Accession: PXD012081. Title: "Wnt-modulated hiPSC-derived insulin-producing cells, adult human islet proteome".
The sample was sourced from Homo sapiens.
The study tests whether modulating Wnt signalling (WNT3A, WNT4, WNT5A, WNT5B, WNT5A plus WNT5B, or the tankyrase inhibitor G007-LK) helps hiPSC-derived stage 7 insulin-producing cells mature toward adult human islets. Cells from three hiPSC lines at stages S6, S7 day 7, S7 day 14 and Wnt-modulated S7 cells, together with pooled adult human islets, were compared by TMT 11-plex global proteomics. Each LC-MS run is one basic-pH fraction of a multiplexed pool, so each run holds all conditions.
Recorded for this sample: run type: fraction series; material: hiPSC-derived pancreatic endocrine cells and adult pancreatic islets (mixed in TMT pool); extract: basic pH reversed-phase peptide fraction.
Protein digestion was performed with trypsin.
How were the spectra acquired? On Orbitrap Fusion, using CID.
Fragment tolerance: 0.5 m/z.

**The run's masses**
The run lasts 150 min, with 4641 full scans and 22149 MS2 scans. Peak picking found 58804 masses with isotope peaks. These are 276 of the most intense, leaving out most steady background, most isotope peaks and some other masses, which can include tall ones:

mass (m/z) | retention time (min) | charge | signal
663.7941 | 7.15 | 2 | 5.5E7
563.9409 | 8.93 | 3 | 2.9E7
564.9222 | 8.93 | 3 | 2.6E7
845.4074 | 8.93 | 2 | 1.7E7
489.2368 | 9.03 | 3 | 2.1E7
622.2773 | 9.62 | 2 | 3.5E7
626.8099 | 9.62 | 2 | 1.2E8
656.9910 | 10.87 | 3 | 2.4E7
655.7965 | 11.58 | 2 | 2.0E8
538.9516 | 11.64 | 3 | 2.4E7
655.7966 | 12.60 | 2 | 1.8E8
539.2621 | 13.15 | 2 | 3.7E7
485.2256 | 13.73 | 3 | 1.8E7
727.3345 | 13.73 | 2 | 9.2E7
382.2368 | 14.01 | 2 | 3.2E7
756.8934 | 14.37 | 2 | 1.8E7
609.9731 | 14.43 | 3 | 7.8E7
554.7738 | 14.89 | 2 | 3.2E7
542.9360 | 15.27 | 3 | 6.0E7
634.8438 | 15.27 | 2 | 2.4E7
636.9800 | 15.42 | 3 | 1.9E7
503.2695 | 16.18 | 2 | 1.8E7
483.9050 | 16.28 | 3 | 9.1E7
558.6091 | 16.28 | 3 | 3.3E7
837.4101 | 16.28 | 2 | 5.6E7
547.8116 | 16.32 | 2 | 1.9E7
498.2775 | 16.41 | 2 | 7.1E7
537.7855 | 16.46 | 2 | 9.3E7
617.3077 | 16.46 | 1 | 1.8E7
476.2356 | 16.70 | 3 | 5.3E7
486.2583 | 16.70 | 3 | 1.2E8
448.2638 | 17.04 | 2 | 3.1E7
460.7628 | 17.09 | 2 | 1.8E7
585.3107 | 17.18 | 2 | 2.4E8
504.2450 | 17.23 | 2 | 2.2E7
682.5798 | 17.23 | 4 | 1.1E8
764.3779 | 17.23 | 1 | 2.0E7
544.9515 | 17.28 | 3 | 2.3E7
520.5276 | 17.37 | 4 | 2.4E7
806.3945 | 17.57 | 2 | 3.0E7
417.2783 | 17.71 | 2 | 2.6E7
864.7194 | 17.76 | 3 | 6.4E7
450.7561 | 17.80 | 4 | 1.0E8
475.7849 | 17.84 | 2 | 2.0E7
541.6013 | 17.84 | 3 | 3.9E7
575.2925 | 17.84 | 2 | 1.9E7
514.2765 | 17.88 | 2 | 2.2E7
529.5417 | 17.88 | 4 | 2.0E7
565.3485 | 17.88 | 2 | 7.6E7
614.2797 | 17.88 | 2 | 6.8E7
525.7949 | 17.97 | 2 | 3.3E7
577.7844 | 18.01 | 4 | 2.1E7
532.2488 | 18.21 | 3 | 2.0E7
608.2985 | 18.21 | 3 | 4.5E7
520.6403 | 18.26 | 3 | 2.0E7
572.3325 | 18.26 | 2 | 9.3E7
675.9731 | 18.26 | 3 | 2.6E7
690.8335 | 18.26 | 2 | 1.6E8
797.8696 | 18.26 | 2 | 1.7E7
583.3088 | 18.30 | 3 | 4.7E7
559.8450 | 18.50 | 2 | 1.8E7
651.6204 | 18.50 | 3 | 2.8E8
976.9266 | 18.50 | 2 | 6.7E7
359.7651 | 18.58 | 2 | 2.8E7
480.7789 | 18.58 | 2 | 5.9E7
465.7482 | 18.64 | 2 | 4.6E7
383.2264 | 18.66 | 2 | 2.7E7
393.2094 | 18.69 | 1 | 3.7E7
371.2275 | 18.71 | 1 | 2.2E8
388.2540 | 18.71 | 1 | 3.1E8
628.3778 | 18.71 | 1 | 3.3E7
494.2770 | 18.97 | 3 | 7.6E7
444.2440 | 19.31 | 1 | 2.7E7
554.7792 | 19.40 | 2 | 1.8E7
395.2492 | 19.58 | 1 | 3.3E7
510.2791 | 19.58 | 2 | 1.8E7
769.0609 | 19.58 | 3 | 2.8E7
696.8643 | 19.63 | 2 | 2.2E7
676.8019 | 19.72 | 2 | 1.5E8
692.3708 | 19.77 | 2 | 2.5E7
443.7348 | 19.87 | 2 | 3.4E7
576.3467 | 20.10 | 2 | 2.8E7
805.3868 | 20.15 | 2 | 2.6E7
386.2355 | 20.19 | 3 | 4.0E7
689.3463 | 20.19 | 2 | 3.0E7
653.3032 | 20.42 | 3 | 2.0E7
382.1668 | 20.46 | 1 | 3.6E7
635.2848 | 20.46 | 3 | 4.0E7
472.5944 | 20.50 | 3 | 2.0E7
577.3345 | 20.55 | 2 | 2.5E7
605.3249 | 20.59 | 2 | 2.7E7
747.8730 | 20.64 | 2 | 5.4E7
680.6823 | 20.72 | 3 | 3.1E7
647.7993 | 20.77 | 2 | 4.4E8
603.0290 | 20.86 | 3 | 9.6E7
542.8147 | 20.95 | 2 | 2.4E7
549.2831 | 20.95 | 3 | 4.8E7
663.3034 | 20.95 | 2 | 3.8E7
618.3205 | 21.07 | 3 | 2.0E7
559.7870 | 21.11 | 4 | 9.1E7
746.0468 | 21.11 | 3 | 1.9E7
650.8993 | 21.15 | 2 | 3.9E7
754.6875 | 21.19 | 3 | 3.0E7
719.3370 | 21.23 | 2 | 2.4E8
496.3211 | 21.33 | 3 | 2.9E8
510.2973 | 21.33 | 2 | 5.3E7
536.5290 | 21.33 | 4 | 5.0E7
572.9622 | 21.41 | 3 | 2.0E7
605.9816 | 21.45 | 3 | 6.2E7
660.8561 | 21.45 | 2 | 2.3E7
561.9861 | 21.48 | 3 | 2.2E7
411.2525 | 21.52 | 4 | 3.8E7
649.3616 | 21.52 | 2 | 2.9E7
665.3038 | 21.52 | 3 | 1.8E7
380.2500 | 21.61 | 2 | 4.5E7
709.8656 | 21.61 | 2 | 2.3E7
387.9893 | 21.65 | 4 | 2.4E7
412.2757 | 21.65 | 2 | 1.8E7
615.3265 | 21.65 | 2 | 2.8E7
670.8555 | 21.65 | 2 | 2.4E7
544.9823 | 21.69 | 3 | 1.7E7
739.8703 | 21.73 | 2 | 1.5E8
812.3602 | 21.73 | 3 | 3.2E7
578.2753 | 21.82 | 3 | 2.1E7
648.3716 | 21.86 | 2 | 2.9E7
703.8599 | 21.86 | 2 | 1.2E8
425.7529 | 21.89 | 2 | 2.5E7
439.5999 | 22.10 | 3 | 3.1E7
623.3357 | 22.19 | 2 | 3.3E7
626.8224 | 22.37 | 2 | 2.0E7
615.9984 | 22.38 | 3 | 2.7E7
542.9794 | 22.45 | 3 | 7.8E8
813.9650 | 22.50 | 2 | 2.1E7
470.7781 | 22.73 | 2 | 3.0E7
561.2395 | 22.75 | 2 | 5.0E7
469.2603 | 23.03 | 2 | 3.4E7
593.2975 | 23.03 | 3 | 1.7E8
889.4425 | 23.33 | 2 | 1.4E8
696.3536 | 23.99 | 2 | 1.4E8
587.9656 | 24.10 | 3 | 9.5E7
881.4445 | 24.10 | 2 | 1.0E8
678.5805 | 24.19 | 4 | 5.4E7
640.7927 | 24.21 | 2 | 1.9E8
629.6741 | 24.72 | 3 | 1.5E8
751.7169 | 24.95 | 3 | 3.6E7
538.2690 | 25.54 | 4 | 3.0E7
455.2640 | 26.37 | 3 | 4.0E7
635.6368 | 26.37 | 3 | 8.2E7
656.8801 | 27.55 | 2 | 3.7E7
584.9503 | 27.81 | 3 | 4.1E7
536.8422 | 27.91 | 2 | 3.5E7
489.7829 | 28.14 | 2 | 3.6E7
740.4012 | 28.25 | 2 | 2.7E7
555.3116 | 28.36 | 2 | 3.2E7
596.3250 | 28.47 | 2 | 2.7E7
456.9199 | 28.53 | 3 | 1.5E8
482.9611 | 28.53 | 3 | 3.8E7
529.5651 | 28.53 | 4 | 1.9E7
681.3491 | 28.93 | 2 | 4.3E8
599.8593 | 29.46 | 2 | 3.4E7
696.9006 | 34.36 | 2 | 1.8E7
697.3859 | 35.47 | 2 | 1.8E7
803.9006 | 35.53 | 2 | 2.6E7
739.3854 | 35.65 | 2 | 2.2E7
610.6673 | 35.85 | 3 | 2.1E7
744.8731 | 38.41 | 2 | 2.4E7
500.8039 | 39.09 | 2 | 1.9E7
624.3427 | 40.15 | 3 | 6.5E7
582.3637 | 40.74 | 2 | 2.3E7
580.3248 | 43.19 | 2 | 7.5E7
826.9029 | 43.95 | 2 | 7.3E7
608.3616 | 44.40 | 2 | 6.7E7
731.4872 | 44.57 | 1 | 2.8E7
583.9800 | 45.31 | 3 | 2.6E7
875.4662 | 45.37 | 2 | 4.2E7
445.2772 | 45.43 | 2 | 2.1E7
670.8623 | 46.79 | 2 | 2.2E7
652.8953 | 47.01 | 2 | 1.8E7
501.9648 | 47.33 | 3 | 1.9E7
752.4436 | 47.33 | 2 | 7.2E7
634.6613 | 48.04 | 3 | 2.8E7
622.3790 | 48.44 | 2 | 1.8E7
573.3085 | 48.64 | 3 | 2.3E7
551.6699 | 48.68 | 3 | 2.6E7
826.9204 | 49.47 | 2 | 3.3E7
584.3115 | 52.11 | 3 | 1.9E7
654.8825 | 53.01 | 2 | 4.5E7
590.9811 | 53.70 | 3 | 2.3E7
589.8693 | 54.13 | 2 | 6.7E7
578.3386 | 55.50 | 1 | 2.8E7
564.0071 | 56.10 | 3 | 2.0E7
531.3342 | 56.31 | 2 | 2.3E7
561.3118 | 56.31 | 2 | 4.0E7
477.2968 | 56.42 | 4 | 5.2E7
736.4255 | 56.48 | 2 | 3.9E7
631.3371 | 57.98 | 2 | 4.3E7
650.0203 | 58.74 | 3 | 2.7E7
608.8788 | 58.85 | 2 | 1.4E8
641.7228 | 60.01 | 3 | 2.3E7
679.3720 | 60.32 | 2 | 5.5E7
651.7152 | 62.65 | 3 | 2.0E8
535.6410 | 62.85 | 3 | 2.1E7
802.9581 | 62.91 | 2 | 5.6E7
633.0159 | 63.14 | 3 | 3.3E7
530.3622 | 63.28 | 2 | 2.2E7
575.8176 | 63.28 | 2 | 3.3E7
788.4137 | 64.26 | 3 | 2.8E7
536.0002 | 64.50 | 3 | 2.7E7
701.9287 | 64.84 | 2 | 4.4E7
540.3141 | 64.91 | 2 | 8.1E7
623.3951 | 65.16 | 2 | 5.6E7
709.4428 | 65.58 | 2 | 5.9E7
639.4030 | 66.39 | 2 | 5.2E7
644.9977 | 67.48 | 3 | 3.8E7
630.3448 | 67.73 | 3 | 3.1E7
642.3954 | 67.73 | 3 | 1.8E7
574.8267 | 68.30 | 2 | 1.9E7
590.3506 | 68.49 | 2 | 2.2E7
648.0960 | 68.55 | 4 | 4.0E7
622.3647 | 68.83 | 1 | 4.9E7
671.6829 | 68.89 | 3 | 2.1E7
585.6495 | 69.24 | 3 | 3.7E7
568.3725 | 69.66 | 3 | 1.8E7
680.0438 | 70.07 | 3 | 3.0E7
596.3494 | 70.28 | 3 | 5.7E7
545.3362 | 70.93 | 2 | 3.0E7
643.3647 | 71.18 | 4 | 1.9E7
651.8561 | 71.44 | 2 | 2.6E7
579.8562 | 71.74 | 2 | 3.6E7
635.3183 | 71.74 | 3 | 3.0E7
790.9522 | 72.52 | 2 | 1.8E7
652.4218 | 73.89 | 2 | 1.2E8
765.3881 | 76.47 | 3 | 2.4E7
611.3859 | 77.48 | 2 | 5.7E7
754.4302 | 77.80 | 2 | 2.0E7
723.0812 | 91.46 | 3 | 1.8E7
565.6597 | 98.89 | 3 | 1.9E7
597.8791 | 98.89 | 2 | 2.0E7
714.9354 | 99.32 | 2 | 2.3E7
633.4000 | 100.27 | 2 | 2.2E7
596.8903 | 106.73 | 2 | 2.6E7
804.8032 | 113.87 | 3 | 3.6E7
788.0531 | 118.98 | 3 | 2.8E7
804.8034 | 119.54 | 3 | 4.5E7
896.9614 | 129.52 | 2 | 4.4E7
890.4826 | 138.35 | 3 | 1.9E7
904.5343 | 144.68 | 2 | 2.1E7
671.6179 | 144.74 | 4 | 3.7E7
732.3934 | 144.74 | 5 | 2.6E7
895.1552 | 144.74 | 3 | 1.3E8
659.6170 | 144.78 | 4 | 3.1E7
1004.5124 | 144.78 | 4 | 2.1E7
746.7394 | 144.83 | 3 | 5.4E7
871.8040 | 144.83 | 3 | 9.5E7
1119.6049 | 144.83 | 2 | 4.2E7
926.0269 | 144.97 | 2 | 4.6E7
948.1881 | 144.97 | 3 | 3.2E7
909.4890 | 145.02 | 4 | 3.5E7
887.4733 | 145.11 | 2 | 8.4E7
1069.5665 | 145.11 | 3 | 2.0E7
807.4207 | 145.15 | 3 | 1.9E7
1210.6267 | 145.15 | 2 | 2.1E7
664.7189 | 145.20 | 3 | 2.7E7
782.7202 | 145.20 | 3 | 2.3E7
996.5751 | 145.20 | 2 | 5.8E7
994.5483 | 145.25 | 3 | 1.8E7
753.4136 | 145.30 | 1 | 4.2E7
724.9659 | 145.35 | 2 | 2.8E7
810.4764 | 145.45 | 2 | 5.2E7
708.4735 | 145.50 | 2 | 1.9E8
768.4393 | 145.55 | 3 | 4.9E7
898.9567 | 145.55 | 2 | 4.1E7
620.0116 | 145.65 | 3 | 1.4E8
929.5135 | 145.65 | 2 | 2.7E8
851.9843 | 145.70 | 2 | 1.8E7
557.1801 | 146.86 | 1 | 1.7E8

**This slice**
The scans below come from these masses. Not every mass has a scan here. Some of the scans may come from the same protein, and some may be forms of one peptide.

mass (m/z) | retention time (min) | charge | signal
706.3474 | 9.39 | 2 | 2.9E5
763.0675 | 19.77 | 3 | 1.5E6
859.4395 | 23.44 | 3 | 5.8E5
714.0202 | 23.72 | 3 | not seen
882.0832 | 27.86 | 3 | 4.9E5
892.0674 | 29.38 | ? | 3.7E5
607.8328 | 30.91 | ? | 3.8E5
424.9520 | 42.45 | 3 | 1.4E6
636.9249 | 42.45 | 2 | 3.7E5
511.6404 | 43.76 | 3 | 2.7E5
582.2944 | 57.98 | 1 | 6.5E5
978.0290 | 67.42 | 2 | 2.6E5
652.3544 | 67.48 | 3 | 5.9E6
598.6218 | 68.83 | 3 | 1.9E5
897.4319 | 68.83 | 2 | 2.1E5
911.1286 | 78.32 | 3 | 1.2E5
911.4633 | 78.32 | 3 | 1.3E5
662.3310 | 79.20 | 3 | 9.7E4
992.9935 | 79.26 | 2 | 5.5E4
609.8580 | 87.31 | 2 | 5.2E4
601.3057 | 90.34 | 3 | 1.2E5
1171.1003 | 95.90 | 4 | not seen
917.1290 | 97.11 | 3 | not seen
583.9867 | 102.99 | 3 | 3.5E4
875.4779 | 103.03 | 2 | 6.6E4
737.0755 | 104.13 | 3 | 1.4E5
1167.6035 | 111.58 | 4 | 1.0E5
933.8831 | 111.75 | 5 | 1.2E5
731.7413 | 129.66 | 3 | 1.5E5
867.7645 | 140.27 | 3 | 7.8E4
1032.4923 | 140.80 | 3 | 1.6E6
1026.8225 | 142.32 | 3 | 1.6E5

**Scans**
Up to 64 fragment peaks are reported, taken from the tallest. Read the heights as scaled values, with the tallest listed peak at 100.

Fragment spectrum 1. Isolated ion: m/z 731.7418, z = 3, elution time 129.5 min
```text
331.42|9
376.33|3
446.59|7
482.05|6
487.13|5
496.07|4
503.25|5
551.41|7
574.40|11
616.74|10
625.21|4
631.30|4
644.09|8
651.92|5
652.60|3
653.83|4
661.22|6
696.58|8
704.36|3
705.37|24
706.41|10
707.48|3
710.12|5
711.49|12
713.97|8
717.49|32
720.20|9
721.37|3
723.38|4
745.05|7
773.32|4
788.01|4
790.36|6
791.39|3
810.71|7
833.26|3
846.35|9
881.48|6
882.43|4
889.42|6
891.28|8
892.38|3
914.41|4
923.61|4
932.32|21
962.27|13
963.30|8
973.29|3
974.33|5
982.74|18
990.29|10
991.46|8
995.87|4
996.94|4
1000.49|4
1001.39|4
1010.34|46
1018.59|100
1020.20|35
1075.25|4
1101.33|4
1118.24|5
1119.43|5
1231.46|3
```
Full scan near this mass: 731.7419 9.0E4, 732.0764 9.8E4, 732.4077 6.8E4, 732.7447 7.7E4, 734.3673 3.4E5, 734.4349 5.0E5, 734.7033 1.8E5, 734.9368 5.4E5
Matched peaks:
- y3^2+ or b1, 331.42
- b3, 503.25
- b4, 574.40
- y8^2+, 616.74
- y9^2+, 651.92
- y3, 661.22
- b5, 705.37
- b5 M+1, 706.41
- y10^2+, 745.05
- y4-NH3, 773.32
- y4, 790.36
- y4 M+1, 791.39
- y12^2+, 846.35
- y13^2+, 881.48
- y5, 889.42
- b6, 891.28
- b6 M+1, 892.38
- y14^2+, 932.32
- b7, 962.27
- b7 M+1, 963.30
- y6, 990.29
- b14^2+, 1010.34
Best match: [TMT6plex]-TTAAMWALQTVEK[TMT6plex]ER
Confidence in the match: 0.99
From: Transmembrane protein 205 (TMEM205, Q6UW68)

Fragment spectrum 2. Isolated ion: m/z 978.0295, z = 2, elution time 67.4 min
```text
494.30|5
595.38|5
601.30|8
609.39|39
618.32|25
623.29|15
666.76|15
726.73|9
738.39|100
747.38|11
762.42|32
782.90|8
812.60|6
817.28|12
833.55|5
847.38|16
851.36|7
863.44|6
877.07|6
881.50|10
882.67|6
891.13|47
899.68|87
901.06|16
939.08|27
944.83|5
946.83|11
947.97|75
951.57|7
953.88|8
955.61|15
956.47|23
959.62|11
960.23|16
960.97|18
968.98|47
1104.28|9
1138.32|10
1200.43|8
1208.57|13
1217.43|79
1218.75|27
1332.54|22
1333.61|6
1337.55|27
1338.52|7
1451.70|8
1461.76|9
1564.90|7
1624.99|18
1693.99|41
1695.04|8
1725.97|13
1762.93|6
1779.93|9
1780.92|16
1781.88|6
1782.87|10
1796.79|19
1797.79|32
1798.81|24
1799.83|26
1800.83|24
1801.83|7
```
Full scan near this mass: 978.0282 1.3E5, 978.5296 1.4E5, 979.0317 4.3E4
Matched peaks:
- b2, 494.30
- a3, 595.38
- y5-NH3, 601.30
- y8^2+, 609.39
- y5, 618.32
- b3, 623.29
- y9^2+, 666.76
- b4, 738.39
- y6, 747.38
- b9^2+, 782.90
- b5-H2O, 833.55
- b5, 851.36
- b11^2+, 891.13
- precursor-H2O^2+, 968.98
- b6, 1208.57
- y8, 1217.43
- y9, 1332.54
- y9 M+1, 1333.61
- b7, 1337.55
- b7 M+1, 1338.52
- b8, 1451.70
- y10, 1461.76
- b9, 1564.90
- y11, 1624.99
- b10, 1693.99
- b10 M+1, 1695.04
- b11-H2O, 1762.93
- b11, 1780.92
- b11 M+1, 1781.88
Best match: [TMT6plex]-TYEDIK[TMT6plex]ENLESR
Confidence in the match: 0.99
From: 3-mercaptopyruvate sulfurtransferase (MPST, P25325)

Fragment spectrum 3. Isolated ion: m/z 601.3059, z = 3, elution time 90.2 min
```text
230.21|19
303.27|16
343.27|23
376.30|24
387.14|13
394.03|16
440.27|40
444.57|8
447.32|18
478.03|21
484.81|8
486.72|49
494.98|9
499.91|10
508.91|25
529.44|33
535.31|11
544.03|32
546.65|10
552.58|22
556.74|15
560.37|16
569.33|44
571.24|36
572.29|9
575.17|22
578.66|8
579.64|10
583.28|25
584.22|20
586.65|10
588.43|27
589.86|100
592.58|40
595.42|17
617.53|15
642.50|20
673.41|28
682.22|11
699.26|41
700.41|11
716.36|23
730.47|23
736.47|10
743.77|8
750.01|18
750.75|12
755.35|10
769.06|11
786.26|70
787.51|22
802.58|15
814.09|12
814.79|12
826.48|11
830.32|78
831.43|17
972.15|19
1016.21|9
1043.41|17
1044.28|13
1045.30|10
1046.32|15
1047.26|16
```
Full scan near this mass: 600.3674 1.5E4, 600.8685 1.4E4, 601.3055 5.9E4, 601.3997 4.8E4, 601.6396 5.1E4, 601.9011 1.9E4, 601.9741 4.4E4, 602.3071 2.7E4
Matched peaks:
- y2, 303.27
- b1, 343.27
- b2 or y3, 440.27
- y7^2+, 486.72
- b6-H2O^2+, 499.91
- b6^2+, 508.91
- y8^2+, 544.03
- b3, 569.33
- y4, 571.24
- y4 M+1, 572.29
- precursor-H2O^3+, 595.42
- y9^2+, 617.53
- y5, 699.26
- y5 M+1, 700.41
- b4, 716.36
- y11^2+, 730.47
- y6, 786.26
- b5, 830.32
- b5 M+1, 831.43
Best match: [TMT6plex]-IPEFNWSQMHQR
Confidence in the match: 0.99
From: Lipopolysaccharide-responsive and beige-like anchor protein (LRBA, P50851)

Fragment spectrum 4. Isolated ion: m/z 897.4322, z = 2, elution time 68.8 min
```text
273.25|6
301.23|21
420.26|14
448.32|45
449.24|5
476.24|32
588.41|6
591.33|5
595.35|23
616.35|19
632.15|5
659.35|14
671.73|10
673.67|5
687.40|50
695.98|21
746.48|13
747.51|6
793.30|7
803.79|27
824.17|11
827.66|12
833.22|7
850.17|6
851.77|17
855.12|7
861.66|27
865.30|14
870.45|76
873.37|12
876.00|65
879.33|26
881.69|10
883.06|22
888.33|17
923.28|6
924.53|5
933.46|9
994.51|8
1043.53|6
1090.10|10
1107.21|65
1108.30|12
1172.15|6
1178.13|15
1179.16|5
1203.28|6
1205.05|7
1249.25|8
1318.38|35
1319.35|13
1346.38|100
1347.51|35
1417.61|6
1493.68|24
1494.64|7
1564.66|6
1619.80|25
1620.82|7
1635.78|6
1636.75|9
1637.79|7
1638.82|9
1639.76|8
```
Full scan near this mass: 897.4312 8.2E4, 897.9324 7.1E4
Matched peaks:
- b1, 301.23
- a2, 420.26
- b2, 448.32
- b2 M+1, 449.24
- y4, 476.24
- a4, 588.41
- y5, 591.33
- b4, 616.35
- a5, 659.35
- y12^2+, 673.67
- b5, 687.40
- y7-NH3, 833.22
- y7, 850.17
- precursor-H2O^2+, 888.33
- y9, 1107.21
- y9 M+1, 1108.30
- y11, 1249.25
- b10, 1318.38
- b10 M+1, 1319.35
- y12, 1346.38
- y12 M+1, 1347.51
- b11, 1417.61
- y13, 1493.68
- y13 M+1, 1494.64
- b13, 1619.80
- b13 M+1, 1620.82
Best match: [TMT6plex]-AFPAAPC[Carbamidomethyl]C[Carbamidomethyl]VDVSDR
Confidence in the match: 0.99
From: Germinal-center associated nuclear protein (MCM3AP, O60318)

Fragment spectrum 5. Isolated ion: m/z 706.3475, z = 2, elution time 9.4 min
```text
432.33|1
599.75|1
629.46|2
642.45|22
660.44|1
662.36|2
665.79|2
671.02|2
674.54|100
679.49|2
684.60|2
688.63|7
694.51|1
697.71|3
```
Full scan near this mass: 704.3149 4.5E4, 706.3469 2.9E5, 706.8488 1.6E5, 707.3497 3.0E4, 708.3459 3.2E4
Matched peaks: no ion series assigned
Best match: [TMT6plex]-M[Oxidation]M[Oxidation]QAQEAVSR
Confidence in the match: 0.60
From: Amyloid-beta A4 precursor protein-binding family A member 1 (APBA1, Q02410) (or a close relative), if the peptide is right

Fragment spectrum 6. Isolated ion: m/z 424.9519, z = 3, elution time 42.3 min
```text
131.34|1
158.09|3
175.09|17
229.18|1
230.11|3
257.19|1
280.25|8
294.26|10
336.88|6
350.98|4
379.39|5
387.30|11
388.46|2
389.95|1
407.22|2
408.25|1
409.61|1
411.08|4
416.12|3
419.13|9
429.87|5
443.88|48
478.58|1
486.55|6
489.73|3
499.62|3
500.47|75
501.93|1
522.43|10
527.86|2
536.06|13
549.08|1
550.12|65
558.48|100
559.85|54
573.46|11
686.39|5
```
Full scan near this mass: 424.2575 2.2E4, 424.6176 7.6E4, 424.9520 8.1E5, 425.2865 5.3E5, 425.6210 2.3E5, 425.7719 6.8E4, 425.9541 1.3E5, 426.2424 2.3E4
Matched peaks:
- y1-NH3, 158.09
- y1, 175.09
- b1^2+, 294.26
- b2^2+, 350.98
- b3^2+, 379.39
- y3, 387.30
- y3 M+1, 388.46
- precursor-H2O^3+, 419.13
- b4^2+, 443.88
- b5^2+, 500.47
- b6^2+, 550.12
- y5, 573.46
- y6, 686.39
Best match: [TMT6plex]-K[TMT6plex]IGELVR
Confidence in the match: 0.99
From: Double-stranded RNA-specific adenosine deaminase (ADAR, P55265)

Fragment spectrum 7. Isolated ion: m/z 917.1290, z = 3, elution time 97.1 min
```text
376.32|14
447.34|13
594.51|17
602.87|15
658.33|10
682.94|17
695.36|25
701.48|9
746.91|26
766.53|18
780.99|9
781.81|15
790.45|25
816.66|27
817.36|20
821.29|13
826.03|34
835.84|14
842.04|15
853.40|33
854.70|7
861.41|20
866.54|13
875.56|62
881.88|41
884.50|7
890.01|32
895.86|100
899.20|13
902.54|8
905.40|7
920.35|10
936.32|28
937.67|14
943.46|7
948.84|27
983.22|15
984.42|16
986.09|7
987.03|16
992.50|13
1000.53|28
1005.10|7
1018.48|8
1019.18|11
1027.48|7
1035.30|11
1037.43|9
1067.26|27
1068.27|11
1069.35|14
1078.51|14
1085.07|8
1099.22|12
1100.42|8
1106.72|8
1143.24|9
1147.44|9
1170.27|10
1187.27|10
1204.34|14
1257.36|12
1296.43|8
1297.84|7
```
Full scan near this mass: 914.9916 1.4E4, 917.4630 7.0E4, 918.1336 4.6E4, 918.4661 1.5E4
Matched peaks:
- y1, 376.32
- y2, 447.34
- y3, 594.51
- b8^2+, 602.87
- b4, 658.33
- b9^2+, 682.94
- y4, 695.36
- b10^2+, 746.91
- y5, 766.53
- b11^2+, 790.45
- b5, 821.29
- b12^2+, 826.03
- y13^2+, 842.04
- y6, 853.40
- b13-H2O^2+, 866.54
- b13^2+, 875.56
- b6-H2O, 902.54
- b6, 920.35
- b14^2+, 948.84
- b15^2+, 992.50
- y7, 1000.53
- b16-H2O^2+, 1019.18
- b17^2+, 1078.51
- b18-H2O^2+, 1143.24
Best match: [TMT6plex]-TTPEYVFHC[Carbamidomethyl]QSAVM[Oxidation]SATFAK[TMT6plex]
Confidence in the match: 0.99
From: Cytoplasmic dynein 1 intermediate chain 2 (DYNC1I2, Q13409)

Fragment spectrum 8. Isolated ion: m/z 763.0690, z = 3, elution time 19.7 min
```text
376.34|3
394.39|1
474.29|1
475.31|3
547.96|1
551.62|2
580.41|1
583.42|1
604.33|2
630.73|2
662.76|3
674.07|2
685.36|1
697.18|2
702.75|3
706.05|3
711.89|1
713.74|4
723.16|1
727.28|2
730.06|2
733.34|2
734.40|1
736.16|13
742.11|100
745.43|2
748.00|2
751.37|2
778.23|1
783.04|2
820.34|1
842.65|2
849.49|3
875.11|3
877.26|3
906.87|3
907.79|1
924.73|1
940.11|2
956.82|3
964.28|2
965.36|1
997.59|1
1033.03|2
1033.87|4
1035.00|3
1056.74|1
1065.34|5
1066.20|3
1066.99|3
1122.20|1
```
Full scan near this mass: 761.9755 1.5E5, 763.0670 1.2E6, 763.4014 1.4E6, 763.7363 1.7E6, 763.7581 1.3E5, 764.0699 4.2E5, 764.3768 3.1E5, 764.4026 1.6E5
Matched peaks:
- y2, 475.31
- y3, 604.33
- y12-H2O^2+ or y12-NH3^2+, 742.11
- y6, 877.26
- b13^2+, 906.87
- y7, 964.28
- y7 M+1, 965.36
- y8, 1065.34
- y8 M+1, 1066.20
Best match: [TMT6plex]-AK[TMT6plex]EC[Carbamidomethyl]M[Oxidation]AGTSGSEEVK[TMT6plex]
Confidence in the match: 0.99
From: Kinectin (KTN1, Q86UP2)

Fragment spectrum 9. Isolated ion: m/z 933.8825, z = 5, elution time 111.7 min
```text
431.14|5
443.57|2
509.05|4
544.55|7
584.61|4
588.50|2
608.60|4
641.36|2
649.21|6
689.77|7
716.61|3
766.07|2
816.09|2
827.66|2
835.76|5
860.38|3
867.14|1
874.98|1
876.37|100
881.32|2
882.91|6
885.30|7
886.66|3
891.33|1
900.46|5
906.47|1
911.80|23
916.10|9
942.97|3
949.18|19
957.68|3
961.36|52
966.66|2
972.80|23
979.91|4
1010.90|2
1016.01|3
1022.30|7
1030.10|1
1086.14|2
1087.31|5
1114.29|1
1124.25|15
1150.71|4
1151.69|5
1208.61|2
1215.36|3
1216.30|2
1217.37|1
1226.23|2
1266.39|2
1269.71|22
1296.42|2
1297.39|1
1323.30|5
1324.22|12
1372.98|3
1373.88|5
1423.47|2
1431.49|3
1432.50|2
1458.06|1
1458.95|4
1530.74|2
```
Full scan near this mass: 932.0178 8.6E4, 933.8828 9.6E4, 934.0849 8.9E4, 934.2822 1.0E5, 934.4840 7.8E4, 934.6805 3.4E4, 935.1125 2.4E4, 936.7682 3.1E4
Matched peaks:
- y5, 860.38
- y11^2+, 876.37
- b6, 885.30
- y12^2+, 911.80
- y13^2+, 961.36
- b8, 1087.31
- b24^3+, 1124.25
- b17^2+, 1208.61
- b9, 1215.36
- b9 M+1, 1216.30
- b28^3+, 1269.71
- b20^2+, 1372.98
Best match: [TMT6plex]-ETQTPVMAQPK[TMT6plex]EDEEEDDDVVAPK[TMT6plex]PPIEPEEEK[TMT6plex]
Confidence in the match: 0.99
From: Cytoplasmic dynein 1 intermediate chain 2 (DYNC1I2, Q13409)

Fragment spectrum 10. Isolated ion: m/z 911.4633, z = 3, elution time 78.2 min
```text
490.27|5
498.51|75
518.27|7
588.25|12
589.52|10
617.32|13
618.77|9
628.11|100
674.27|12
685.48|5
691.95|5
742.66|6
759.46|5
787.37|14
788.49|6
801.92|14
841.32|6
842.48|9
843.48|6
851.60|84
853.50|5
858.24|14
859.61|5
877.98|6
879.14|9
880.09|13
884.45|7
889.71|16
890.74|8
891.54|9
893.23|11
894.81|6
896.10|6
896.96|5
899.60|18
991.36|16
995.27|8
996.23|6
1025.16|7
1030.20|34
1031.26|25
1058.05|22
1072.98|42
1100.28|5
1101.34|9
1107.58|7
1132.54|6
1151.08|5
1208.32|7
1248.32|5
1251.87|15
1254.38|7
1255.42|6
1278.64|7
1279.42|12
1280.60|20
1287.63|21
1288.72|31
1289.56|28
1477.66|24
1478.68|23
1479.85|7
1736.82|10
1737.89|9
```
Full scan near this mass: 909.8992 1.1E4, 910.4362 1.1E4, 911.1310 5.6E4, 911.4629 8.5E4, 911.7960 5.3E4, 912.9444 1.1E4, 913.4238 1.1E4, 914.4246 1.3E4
Matched peaks:
- a3, 490.27
- y6^2+, 498.51
- b3, 518.27
- b4, 617.32
- y9^2+, 628.11
- b5, 674.27
- y10^2+, 685.48
- b6, 787.37
- b6 M+1, 788.49
- y13-H2O^2+, 842.48
- y13^2+, 851.60
- y5-NH3, 891.54
- y17^2+, 1058.05
- y18^2+, 1107.58
- y19^2+, 1151.08
- y20^2+, 1208.32
- b20^2+, 1279.42
- b12, 1477.66
- b12 M+1, 1478.68
- b15, 1736.82
- b15 M+1, 1737.89
Best match: [TMT6plex]-SNSVGIQDAFNDGSDSTFQK[TMT6plex]R with an M+1 precursor
Confidence in the match: 0.99
From: AT-rich interactive domain-containing protein 1A (ARID1A, O14497)

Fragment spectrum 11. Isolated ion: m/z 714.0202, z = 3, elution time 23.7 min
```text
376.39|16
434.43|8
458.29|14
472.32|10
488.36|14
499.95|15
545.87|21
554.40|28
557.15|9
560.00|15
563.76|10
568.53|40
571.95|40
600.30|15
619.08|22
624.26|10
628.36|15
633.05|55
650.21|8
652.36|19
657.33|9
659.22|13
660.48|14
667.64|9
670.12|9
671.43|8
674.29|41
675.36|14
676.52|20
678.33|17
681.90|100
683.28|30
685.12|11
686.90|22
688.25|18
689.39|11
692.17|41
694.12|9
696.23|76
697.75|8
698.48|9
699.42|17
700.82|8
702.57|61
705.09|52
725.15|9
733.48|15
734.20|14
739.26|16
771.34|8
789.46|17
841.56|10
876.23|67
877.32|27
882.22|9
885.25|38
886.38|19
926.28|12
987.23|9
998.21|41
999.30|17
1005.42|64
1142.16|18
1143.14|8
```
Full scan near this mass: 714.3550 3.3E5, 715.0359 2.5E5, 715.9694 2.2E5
Matched peaks:
- y4, 458.29
- b2, 472.32
- b8^2+, 568.53
- y10^2+, 571.95
- b3, 600.30
- y11^2+, 628.36
- b9^2+, 633.05
- y6, 674.29
- y6 M+1, 675.36
- y12^2+, 685.12
- b4-H2O, 696.23
- y8, 876.23
- y8 M+1, 877.32
- b6 or b14^2+, 885.25
- b7, 998.21
- b7 M+1, 999.30
- y9, 1005.42
- y10, 1142.16
- y10 M+1, 1143.14
Best match: [TMT6plex]-EIQNGNLHESDSESVPR
Confidence in the match: 0.99
From: Kinectin (KTN1, Q86UP2)

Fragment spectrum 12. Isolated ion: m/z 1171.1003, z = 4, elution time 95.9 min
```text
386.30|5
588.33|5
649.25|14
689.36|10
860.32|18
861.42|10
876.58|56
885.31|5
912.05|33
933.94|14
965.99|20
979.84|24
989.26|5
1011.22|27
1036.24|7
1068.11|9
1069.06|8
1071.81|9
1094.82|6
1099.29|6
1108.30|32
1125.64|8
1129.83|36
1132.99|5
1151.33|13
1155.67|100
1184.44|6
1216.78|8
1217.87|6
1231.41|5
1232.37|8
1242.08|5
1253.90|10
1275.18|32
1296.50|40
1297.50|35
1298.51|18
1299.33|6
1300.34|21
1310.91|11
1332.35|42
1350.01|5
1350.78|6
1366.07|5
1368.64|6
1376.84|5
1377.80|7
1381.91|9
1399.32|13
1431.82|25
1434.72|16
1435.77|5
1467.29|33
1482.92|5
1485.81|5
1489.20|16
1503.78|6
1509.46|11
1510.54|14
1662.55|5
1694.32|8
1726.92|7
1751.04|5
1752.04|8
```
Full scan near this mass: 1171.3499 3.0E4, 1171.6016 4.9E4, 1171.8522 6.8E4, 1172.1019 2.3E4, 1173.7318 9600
Relative to scan 9, the neutral mass is about 16.00 Da heavier. The peaks in common include scan 9's b6 and y5. Shifted by that mass, divided by the ion's charge: scan 9's b17^2+ to 1216.78.
Matched peaks:
- b3, 588.33
- y9^2+, 649.25
- b4, 689.36
- y5, 860.32
- y5 M+1, 861.42
- b6, 885.31
- b13^2+, 965.99
- y15^2+, 1068.11
- b15^2+, 1094.82
- y16^2+, 1125.64
- y24^3+, 1151.33
- b17^2+, 1216.78
- y9, 1296.50
- y9 M+1, 1297.50
- y20^2+, 1376.84
- y11, 1751.04
Best match: [TMT6plex]-ETQTPVM[Oxidation]AQPK[TMT6plex]EDEEEDDDVVAPK[TMT6plex]PPIEPEEEK[TMT6plex]
Confidence in the match: 0.90
From: Cytoplasmic dynein 1 intermediate chain 2 (DYNC1I2, Q13409)

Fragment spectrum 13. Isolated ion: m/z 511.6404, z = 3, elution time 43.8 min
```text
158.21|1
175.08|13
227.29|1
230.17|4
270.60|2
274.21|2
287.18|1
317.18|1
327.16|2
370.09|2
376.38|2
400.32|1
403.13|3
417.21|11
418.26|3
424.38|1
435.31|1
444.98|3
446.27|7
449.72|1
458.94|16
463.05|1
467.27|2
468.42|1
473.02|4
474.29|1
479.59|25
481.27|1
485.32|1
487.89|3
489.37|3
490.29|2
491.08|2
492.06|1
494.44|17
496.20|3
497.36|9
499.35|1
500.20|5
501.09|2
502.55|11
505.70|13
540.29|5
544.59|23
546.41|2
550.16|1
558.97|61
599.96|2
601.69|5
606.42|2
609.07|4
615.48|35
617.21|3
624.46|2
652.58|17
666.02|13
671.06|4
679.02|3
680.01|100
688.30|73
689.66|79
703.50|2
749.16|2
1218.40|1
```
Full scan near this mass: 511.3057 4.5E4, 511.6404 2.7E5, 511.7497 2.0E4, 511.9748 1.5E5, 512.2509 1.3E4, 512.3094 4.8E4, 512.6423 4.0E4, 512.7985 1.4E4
Matched peaks:
- y1, 175.08
- y3, 417.21
- b2, 446.27
- b4^2+, 458.94
- y6-NH3^2+, 479.59
- y6^2+, 487.89
- b5^2+, 494.44
- precursor-H2O^3+, 505.70
- y7^2+, 544.59
- b6^2+, 558.97
- y8-H2O^2+, 599.96
- b7-H2O^2+, 606.42
- y8^2+, 609.07
- b7^2+, 615.48
- y5, 617.21
- b8-H2O^2+, 671.06
- b8^2+, 680.01
Best match: [TMT6plex]-SELK[TMT6plex]AELER
Confidence in the match: 0.99
From: Cytoplasmic dynein 1 intermediate chain 2 (DYNC1I2, Q13409)

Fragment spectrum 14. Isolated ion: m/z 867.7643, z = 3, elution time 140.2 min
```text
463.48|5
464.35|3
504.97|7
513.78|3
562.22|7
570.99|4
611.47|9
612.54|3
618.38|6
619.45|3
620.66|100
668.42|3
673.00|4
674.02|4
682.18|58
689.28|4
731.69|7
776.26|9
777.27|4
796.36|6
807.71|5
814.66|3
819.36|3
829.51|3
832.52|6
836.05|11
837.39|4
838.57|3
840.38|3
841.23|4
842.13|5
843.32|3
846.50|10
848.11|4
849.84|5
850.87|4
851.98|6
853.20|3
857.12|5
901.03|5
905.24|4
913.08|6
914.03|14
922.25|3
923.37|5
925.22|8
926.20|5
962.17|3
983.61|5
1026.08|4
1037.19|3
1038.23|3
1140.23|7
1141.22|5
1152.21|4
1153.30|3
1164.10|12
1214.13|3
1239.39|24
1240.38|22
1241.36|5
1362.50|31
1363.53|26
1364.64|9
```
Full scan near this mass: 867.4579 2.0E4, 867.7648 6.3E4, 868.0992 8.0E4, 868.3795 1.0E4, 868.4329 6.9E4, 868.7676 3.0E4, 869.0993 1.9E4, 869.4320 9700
Matched peaks:
- b3 or b9-H2O^2+, 611.47
- b9^2+, 620.66
- y12^2+, 682.18
- y6, 689.28
- y7, 776.26
- y7 M+1, 777.27
- b5, 796.36
- y8, 923.37
- b6, 925.22
- b6 M+1, 926.20
- y9, 1038.23
- b9, 1239.39
- b9 M+1, 1240.38
- y12, 1362.50
- y12 M+1, 1363.53
Best match: [TMT6plex]-YAFGQETNVPLNN[Deamidated]FSADQVTR
Confidence in the match: 0.60
Runners-up: [TMT6plex]-YAFGQETNVPLN[Deamidated]NFSADQVTR, probability 0.40
From: NADH dehydrogenase [ubiquinone] 1 alpha subcomplex subunit 2 (NDUFA2, O43678)

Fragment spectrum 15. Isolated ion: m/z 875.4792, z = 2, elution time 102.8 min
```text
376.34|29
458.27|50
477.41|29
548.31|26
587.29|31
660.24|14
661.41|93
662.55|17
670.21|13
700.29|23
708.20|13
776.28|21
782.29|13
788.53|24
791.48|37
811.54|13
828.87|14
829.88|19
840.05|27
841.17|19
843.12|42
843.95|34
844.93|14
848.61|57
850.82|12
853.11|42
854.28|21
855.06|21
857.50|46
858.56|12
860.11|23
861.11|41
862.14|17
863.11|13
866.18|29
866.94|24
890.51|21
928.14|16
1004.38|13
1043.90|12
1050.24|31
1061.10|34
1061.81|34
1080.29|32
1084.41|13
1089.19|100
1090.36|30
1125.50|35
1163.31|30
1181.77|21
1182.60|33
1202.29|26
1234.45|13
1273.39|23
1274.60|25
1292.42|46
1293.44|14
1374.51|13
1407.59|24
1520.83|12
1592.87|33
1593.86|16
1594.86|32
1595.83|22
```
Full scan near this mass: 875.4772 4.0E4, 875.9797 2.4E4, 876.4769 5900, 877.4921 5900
Matched peaks:
- y1, 376.34
- b2, 458.27
- y2, 477.41
- y3, 548.31
- b3, 587.29
- y4, 661.41
- y4 M+1, 662.55
- b4, 700.29
- y5, 776.28
- y6, 890.51
- y7, 1050.24
- y8, 1163.31
- y9-H2O, 1274.60
- y9, 1292.42
- y9 M+1, 1293.44
- b10, 1374.51
- y10, 1407.59
Best match: [TMT6plex]-LDELC[Carbamidomethyl]NDIATK[TMT6plex]
Confidence in the match: 0.99
From: Bromodomain-containing protein 8 (BRD8, Q9H0E9)

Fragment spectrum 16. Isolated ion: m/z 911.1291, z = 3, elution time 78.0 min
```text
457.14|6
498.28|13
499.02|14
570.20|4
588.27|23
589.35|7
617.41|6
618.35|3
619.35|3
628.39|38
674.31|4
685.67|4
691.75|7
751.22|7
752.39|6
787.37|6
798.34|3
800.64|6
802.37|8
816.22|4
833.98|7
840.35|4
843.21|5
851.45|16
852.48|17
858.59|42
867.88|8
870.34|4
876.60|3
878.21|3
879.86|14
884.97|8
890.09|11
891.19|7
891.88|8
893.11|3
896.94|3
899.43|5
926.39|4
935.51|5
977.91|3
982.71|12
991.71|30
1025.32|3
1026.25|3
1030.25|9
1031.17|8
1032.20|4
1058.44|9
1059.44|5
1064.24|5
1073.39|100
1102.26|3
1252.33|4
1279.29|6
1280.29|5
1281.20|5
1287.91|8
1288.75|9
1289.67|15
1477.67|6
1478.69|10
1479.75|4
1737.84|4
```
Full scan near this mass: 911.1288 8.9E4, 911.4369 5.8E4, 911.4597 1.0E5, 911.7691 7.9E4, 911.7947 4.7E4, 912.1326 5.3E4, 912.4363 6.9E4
Matched peaks:
- y6^2+, 498.28
- b4, 617.41
- b5, 674.31
- b6, 787.37
- b14-H2O^2+, 802.37
- y12^2+, 816.22
- y13^2+, 851.45
- y17^2+, 1058.44
- b20^2+, 1279.29
- b12, 1477.67
Best match: [TMT6plex]-SNSVGIQDAFNDGSDSTFQK[TMT6plex]R
Confidence in the match: 0.90
From: AT-rich interactive domain-containing protein 1A (ARID1A, O14497)

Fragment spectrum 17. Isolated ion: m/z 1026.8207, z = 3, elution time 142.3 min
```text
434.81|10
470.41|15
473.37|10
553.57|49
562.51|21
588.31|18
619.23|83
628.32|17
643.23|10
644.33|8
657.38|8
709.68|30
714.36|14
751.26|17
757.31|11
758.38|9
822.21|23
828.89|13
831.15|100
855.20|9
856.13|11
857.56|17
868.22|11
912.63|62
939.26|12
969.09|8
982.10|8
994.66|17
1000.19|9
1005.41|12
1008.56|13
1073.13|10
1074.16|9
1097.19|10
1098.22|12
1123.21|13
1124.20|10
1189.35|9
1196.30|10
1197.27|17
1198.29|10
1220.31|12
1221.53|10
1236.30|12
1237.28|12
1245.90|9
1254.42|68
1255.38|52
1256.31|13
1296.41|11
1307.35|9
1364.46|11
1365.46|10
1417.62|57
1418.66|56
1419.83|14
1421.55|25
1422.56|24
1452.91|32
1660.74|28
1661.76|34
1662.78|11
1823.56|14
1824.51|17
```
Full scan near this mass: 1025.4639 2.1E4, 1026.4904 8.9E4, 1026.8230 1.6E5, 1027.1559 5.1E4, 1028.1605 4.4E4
Matched peaks: no ion series assigned
Best match: no confident match

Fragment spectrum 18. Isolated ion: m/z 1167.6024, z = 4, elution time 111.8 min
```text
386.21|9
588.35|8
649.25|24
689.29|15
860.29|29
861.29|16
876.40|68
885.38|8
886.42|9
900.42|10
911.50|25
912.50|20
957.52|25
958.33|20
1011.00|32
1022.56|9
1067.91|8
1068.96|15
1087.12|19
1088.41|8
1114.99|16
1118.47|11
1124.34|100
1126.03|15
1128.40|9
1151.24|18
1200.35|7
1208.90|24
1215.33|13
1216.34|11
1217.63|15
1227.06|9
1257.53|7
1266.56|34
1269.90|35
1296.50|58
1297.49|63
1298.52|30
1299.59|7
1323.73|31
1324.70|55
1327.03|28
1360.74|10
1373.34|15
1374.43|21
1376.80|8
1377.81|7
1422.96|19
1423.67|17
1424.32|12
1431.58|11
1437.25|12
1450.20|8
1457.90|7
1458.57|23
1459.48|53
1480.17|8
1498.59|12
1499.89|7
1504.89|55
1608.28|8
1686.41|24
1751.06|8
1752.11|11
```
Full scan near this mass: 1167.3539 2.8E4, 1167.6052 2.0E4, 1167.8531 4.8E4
Matched peaks:
- b3, 588.35
- b4, 689.29
- y5, 860.29
- y5 M+1, 861.29
- y11^2+, 876.40
- b6, 885.38
- y12^2+, 911.50
- b13^2+, 957.52
- y14^2+, 1011.00
- y15^2+, 1067.91
- y16^2+, 1126.03
- b16^2+, 1151.24
- b17^2+, 1208.90
- b9, 1215.33
- b9 M+1, 1216.34
- b18^2+, 1266.56
- y9, 1296.50
- b19^2+, 1323.73
- b20^2+, 1373.34
- y20^2+, 1376.80
- b21^2+, 1422.96
- b22^2+, 1458.57
- y22^2+, 1498.59
- y11, 1751.06
- y11 M+1, 1752.11
Best match: [TMT6plex]-ETQTPVMAQPK[TMT6plex]EDEEEDDDVVAPK[TMT6plex]PPIEPEEEK[TMT6plex] with an M+2 precursor
Confidence in the match: 0.90
Runners-up: [TMT6plex]-ETQTPVMAQ[Deamidated]PK[TMT6plex]EDEEEDDDVVAPK[TMT6plex]PPIEPEEEK[TMT6plex] with an M+1 precursor, probability 0.05
From: Cytoplasmic dynein 1 intermediate chain 2 (DYNC1I2, Q13409)

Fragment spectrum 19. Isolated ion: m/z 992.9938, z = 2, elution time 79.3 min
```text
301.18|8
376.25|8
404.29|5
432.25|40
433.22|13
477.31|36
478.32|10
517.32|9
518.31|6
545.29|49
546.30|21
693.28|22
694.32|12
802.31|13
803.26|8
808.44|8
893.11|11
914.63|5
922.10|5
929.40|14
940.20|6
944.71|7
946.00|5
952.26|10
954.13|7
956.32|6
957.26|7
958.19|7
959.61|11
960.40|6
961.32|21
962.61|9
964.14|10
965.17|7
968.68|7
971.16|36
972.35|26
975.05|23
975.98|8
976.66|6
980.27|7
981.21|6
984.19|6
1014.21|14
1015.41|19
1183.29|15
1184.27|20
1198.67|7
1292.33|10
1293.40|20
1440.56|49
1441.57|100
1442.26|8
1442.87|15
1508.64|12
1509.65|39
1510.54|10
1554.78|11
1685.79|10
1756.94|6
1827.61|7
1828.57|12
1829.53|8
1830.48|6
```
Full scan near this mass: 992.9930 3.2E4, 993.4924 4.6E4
Matched peaks:
- b1, 301.18
- y1, 376.25
- a2, 404.29
- b2, 432.25
- b2 M+1, 433.22
- y2, 477.31
- y2 M+1, 478.32
- a3, 517.32
- b3, 545.29
- b3 M+1, 546.30
- y4, 693.28
- y4 M+1, 694.32
- b5, 802.31
- b5 M+1, 803.26
- y5, 808.44
- y6, 971.16
- y6 M+1, 972.35
- b7, 1014.21
- y8, 1183.29
- b9, 1292.33
- y10, 1440.56
- b11, 1508.64
Best match: [TMT6plex]-AMLPC[Carbamidomethyl]PDYDTDTK[TMT6plex]
Confidence in the match: 0.99
From: Activating signal cointegrator 1 complex subunit 3 (ASCC3, Q8N3C0)

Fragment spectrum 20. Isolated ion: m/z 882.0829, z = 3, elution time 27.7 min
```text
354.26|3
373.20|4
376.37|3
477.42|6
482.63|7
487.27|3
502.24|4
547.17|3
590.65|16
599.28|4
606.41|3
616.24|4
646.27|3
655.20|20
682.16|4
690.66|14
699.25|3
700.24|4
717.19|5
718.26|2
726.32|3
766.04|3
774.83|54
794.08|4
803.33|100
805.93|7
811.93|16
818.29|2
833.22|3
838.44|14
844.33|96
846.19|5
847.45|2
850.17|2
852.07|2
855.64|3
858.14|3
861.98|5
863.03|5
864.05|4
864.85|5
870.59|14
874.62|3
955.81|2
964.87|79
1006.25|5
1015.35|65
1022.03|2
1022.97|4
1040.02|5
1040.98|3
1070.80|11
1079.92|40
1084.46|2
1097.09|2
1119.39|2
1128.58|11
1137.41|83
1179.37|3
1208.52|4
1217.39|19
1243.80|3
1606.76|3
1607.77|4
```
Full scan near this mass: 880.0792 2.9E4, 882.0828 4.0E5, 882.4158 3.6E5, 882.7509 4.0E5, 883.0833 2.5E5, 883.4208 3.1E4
Matched peaks:
- y1, 376.37
- y2, 477.42
- b4, 487.27
- y6^2+, 590.65
- y3, 606.41
- b5, 616.24
- y7^2+, 655.20
- y8^2+, 690.66
- b6-H2O, 699.25
- b6-NH3, 700.24
- b6, 717.19
- b6 M+1, 718.26
- y10^2+, 774.83
- y11^2+, 803.33
- y17^3+, 811.93
- y18-H2O^3+ or y18-NH3^3+, 838.44
- y18^3+, 844.33
- y13^2+, 964.87
- y14^2+, 1015.35
- y15-H2O^2+ or y15-NH3^2+, 1070.80
- y15^2+, 1079.92
- b17^2+, 1084.46
- y16^2+, 1137.41
- y17^2+, 1217.39
Best match: NPC[Carbamidomethyl]DETYC[Carbamidomethyl]GPAAESEK[TMT6plex]ETK[TMT6plex]
Confidence in the match: 0.99
From: Carboxypeptidase B (CPB1, P15086)

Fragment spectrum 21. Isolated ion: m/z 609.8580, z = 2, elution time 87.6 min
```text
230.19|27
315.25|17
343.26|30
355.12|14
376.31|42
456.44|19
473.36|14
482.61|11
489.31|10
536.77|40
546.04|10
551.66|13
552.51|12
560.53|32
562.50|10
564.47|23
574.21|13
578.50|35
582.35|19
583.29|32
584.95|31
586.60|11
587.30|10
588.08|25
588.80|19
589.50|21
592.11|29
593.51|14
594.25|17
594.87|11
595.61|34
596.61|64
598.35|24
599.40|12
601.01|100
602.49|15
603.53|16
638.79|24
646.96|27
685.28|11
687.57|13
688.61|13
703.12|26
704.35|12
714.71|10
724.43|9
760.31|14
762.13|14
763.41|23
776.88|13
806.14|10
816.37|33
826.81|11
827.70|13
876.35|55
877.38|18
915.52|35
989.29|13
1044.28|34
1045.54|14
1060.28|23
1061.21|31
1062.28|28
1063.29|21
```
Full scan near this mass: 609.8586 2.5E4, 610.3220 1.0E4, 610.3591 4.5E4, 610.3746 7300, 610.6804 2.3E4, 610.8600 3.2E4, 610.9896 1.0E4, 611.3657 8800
Matched peaks:
- a1, 315.25
- b1, 343.26
- b2, 456.44
- b3-H2O, 598.35
- b3-H2O M+1, 599.40
- precursor-H2O^2+, 601.01
- b4-H2O, 685.28
- b4, 703.12
- y6, 763.41
- b5, 816.37
- y7, 876.35
- y7 M+1, 877.38
- b6, 915.52
- b7, 1044.28
Best match: [TMT6plex]-ILC[Carbamidomethyl]SLVER
Confidence in the match: 0.99
From: Transmembrane protein 168 (TMEM168, Q9H0V1)

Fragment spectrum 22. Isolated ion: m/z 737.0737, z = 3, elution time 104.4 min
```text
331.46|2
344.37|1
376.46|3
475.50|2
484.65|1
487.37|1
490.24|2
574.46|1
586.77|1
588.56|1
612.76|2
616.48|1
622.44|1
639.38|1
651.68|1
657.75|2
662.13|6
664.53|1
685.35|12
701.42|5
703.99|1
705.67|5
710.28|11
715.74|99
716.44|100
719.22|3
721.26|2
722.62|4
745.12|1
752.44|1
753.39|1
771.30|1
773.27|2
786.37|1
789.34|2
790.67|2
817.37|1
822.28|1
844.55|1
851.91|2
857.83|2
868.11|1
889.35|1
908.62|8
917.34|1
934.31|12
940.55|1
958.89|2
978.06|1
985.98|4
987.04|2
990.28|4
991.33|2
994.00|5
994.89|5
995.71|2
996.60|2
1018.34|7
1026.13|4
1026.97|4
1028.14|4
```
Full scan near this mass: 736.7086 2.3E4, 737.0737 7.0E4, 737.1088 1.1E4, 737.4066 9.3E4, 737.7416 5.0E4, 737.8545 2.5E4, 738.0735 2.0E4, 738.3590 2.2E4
Matched peaks:
- b11-H2O^2+, 701.42
- b11^2+, 710.28
- b5, 721.26
- b14^2+, 1018.34
Best match: [TMT6plex]-TTAAM[Oxidation]WALQTVEK[TMT6plex]ER
Confidence in the match: 0.90
From: Transmembrane protein 205 (TMEM205, Q6UW68)

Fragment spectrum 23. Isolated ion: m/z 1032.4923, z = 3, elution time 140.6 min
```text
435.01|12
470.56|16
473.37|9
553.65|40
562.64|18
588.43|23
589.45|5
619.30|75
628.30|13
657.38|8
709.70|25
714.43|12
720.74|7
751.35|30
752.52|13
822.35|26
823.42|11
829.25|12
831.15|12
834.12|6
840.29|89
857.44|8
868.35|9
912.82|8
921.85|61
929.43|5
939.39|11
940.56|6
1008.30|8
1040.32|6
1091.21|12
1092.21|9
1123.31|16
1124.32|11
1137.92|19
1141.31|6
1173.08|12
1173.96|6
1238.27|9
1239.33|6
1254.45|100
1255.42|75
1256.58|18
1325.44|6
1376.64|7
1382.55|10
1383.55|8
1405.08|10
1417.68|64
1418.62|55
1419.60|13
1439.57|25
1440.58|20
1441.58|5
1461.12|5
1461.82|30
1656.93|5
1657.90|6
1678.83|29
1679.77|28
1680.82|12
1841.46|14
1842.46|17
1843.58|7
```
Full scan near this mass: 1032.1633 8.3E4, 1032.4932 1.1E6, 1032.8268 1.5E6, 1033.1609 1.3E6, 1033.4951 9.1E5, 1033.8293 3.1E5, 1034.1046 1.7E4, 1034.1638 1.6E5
Matched peaks:
- y4, 473.37
- y5, 588.43
- y5 M+1, 589.45
- b3, 657.38
- b4, 714.43
- y13^2+, 720.74
- y6, 751.35
- y6 M+1, 752.52
- y7, 822.35
- y7 M+1, 823.42
- b14^2+, 829.25
- y16^2+, 840.29
- b15^2+, 857.44
- b6, 868.35
- y17^2+, 921.85
- b17^2+, 929.43
- b7, 939.39
- b7 M+1, 940.56
- y8, 1008.30
- b8, 1040.32
- y9, 1123.31
- y9 M+1, 1124.32
- b20^2+, 1137.92
- b9, 1141.31
- b21^2+, 1173.08
- y10, 1238.27
- y10 M+1, 1239.33
- b22^2+ or b10, 1254.45
- y11, 1325.44
- y12, 1382.55
- y12 M+1, 1383.55
- b25^2+, 1405.08
- b11, 1417.68
- b11 M+1, 1418.62
- y13, 1439.57
- y13 M+1, 1440.58
- b26^2+, 1461.12
- b14, 1656.93
- b14 M+1, 1657.90
- y16, 1678.83
- y16 M+1, 1679.77
Best match: [TMT6plex]-YTYGPGATTIYPAAGGSDDWAYDQGIR
Confidence in the match: 0.99
From: Carboxypeptidase B (CPB1, P15086)

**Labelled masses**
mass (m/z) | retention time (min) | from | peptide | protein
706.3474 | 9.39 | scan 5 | [TMT6plex]-M[Oxidation]M[Oxidation]QAQEAVSR (uncertain) | APBA1 (or a close relative), if the peptide is right
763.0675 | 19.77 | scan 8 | [TMT6plex]-AK[TMT6plex]EC[Carbamidomethyl]M[Oxidation]AGTSGSEEVK[TMT6plex] | KTN1
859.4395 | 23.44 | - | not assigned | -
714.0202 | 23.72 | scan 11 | [TMT6plex]-EIQNGNLHESDSESVPR | KTN1
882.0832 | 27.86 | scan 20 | NPC[Carbamidomethyl]DETYC[Carbamidomethyl]GPAAESEK[TMT6plex]ETK[TMT6plex] | CPB1
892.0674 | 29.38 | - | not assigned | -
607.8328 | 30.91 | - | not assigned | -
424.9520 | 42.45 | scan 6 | [TMT6plex]-K[TMT6plex]IGELVR | ADAR
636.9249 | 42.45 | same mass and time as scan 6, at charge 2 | [TMT6plex]-K[TMT6plex]IGELVR | ADAR
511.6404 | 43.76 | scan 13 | [TMT6plex]-SELK[TMT6plex]AELER | DYNC1I2
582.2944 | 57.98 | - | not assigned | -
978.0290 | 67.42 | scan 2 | [TMT6plex]-TYEDIK[TMT6plex]ENLESR | MPST
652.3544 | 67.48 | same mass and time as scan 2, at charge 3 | [TMT6plex]-TYEDIK[TMT6plex]ENLESR | MPST
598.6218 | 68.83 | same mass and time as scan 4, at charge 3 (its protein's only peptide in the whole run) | [TMT6plex]-AFPAAPC[Carbamidomethyl]C[Carbamidomethyl]VDVSDR | MCM3AP (rests on one peptide)
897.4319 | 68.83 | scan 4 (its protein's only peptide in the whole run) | [TMT6plex]-AFPAAPC[Carbamidomethyl]C[Carbamidomethyl]VDVSDR | MCM3AP (rests on one peptide)
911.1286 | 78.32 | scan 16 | [TMT6plex]-SNSVGIQDAFNDGSDSTFQK[TMT6plex]R | ARID1A
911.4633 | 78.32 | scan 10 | [TMT6plex]-SNSVGIQDAFNDGSDSTFQK[TMT6plex]R with an M+1 precursor | ARID1A
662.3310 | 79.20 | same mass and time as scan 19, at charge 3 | [TMT6plex]-AMLPC[Carbamidomethyl]PDYDTDTK[TMT6plex] | ASCC3
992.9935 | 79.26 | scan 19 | [TMT6plex]-AMLPC[Carbamidomethyl]PDYDTDTK[TMT6plex] | ASCC3
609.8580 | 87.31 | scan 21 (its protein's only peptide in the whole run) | [TMT6plex]-ILC[Carbamidomethyl]SLVER | TMEM168 (rests on one peptide)
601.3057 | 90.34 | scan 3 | [TMT6plex]-IPEFNWSQMHQR | LRBA
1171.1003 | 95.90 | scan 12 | [TMT6plex]-ETQTPVM[Oxidation]AQPK[TMT6plex]EDEEEDDDVVAPK[TMT6plex]PPIEPEEEK[TMT6plex] | DYNC1I2
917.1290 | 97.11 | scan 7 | [TMT6plex]-TTPEYVFHC[Carbamidomethyl]QSAVM[Oxidation]SATFAK[TMT6plex] | DYNC1I2
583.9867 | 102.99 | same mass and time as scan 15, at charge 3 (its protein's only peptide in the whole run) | [TMT6plex]-LDELC[Carbamidomethyl]NDIATK[TMT6plex] | BRD8 (rests on one peptide)
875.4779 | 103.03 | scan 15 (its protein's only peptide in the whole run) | [TMT6plex]-LDELC[Carbamidomethyl]NDIATK[TMT6plex] | BRD8 (rests on one peptide)
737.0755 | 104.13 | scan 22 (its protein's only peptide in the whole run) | [TMT6plex]-TTAAM[Oxidation]WALQTVEK[TMT6plex]ER | TMEM205 (rests on one peptide)
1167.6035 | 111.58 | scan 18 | [TMT6plex]-ETQTPVMAQPK[TMT6plex]EDEEEDDDVVAPK[TMT6plex]PPIEPEEEK[TMT6plex] with an M+2 precursor | DYNC1I2
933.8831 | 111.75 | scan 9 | [TMT6plex]-ETQTPVMAQPK[TMT6plex]EDEEEDDDVVAPK[TMT6plex]PPIEPEEEK[TMT6plex] | DYNC1I2
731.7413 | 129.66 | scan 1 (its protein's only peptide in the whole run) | [TMT6plex]-TTAAMWALQTVEK[TMT6plex]ER | TMEM205 (rests on one peptide)
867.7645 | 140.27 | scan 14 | [TMT6plex]-YAFGQETNVPLNN[Deamidated]FSADQVTR (site uncertain) | NDUFA2
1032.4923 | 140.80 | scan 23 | [TMT6plex]-YTYGPGATTIYPAAGGSDDWAYDQGIR | CPB1
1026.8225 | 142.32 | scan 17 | not assigned | -

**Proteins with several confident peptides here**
- Scans 7, 9, 12, 13 and 18: 3 peptides of Cytoplasmic dynein 1 intermediate chain 2 (DYNC1I2, Q13409). These scans cover residues 5-13, 159-191 and 323-342 of its 638 residues.
- Scans 8 and 11: 2 peptides of Kinectin (KTN1, Q86UP2). These scans cover residues 66-82 and 1102-1116 of its 1357 residues.
- Scans 20 and 23: 2 peptides of Carboxypeptidase B (CPB1, P15086). These scans cover residues 266-284 and 346-372 of its 417 residues.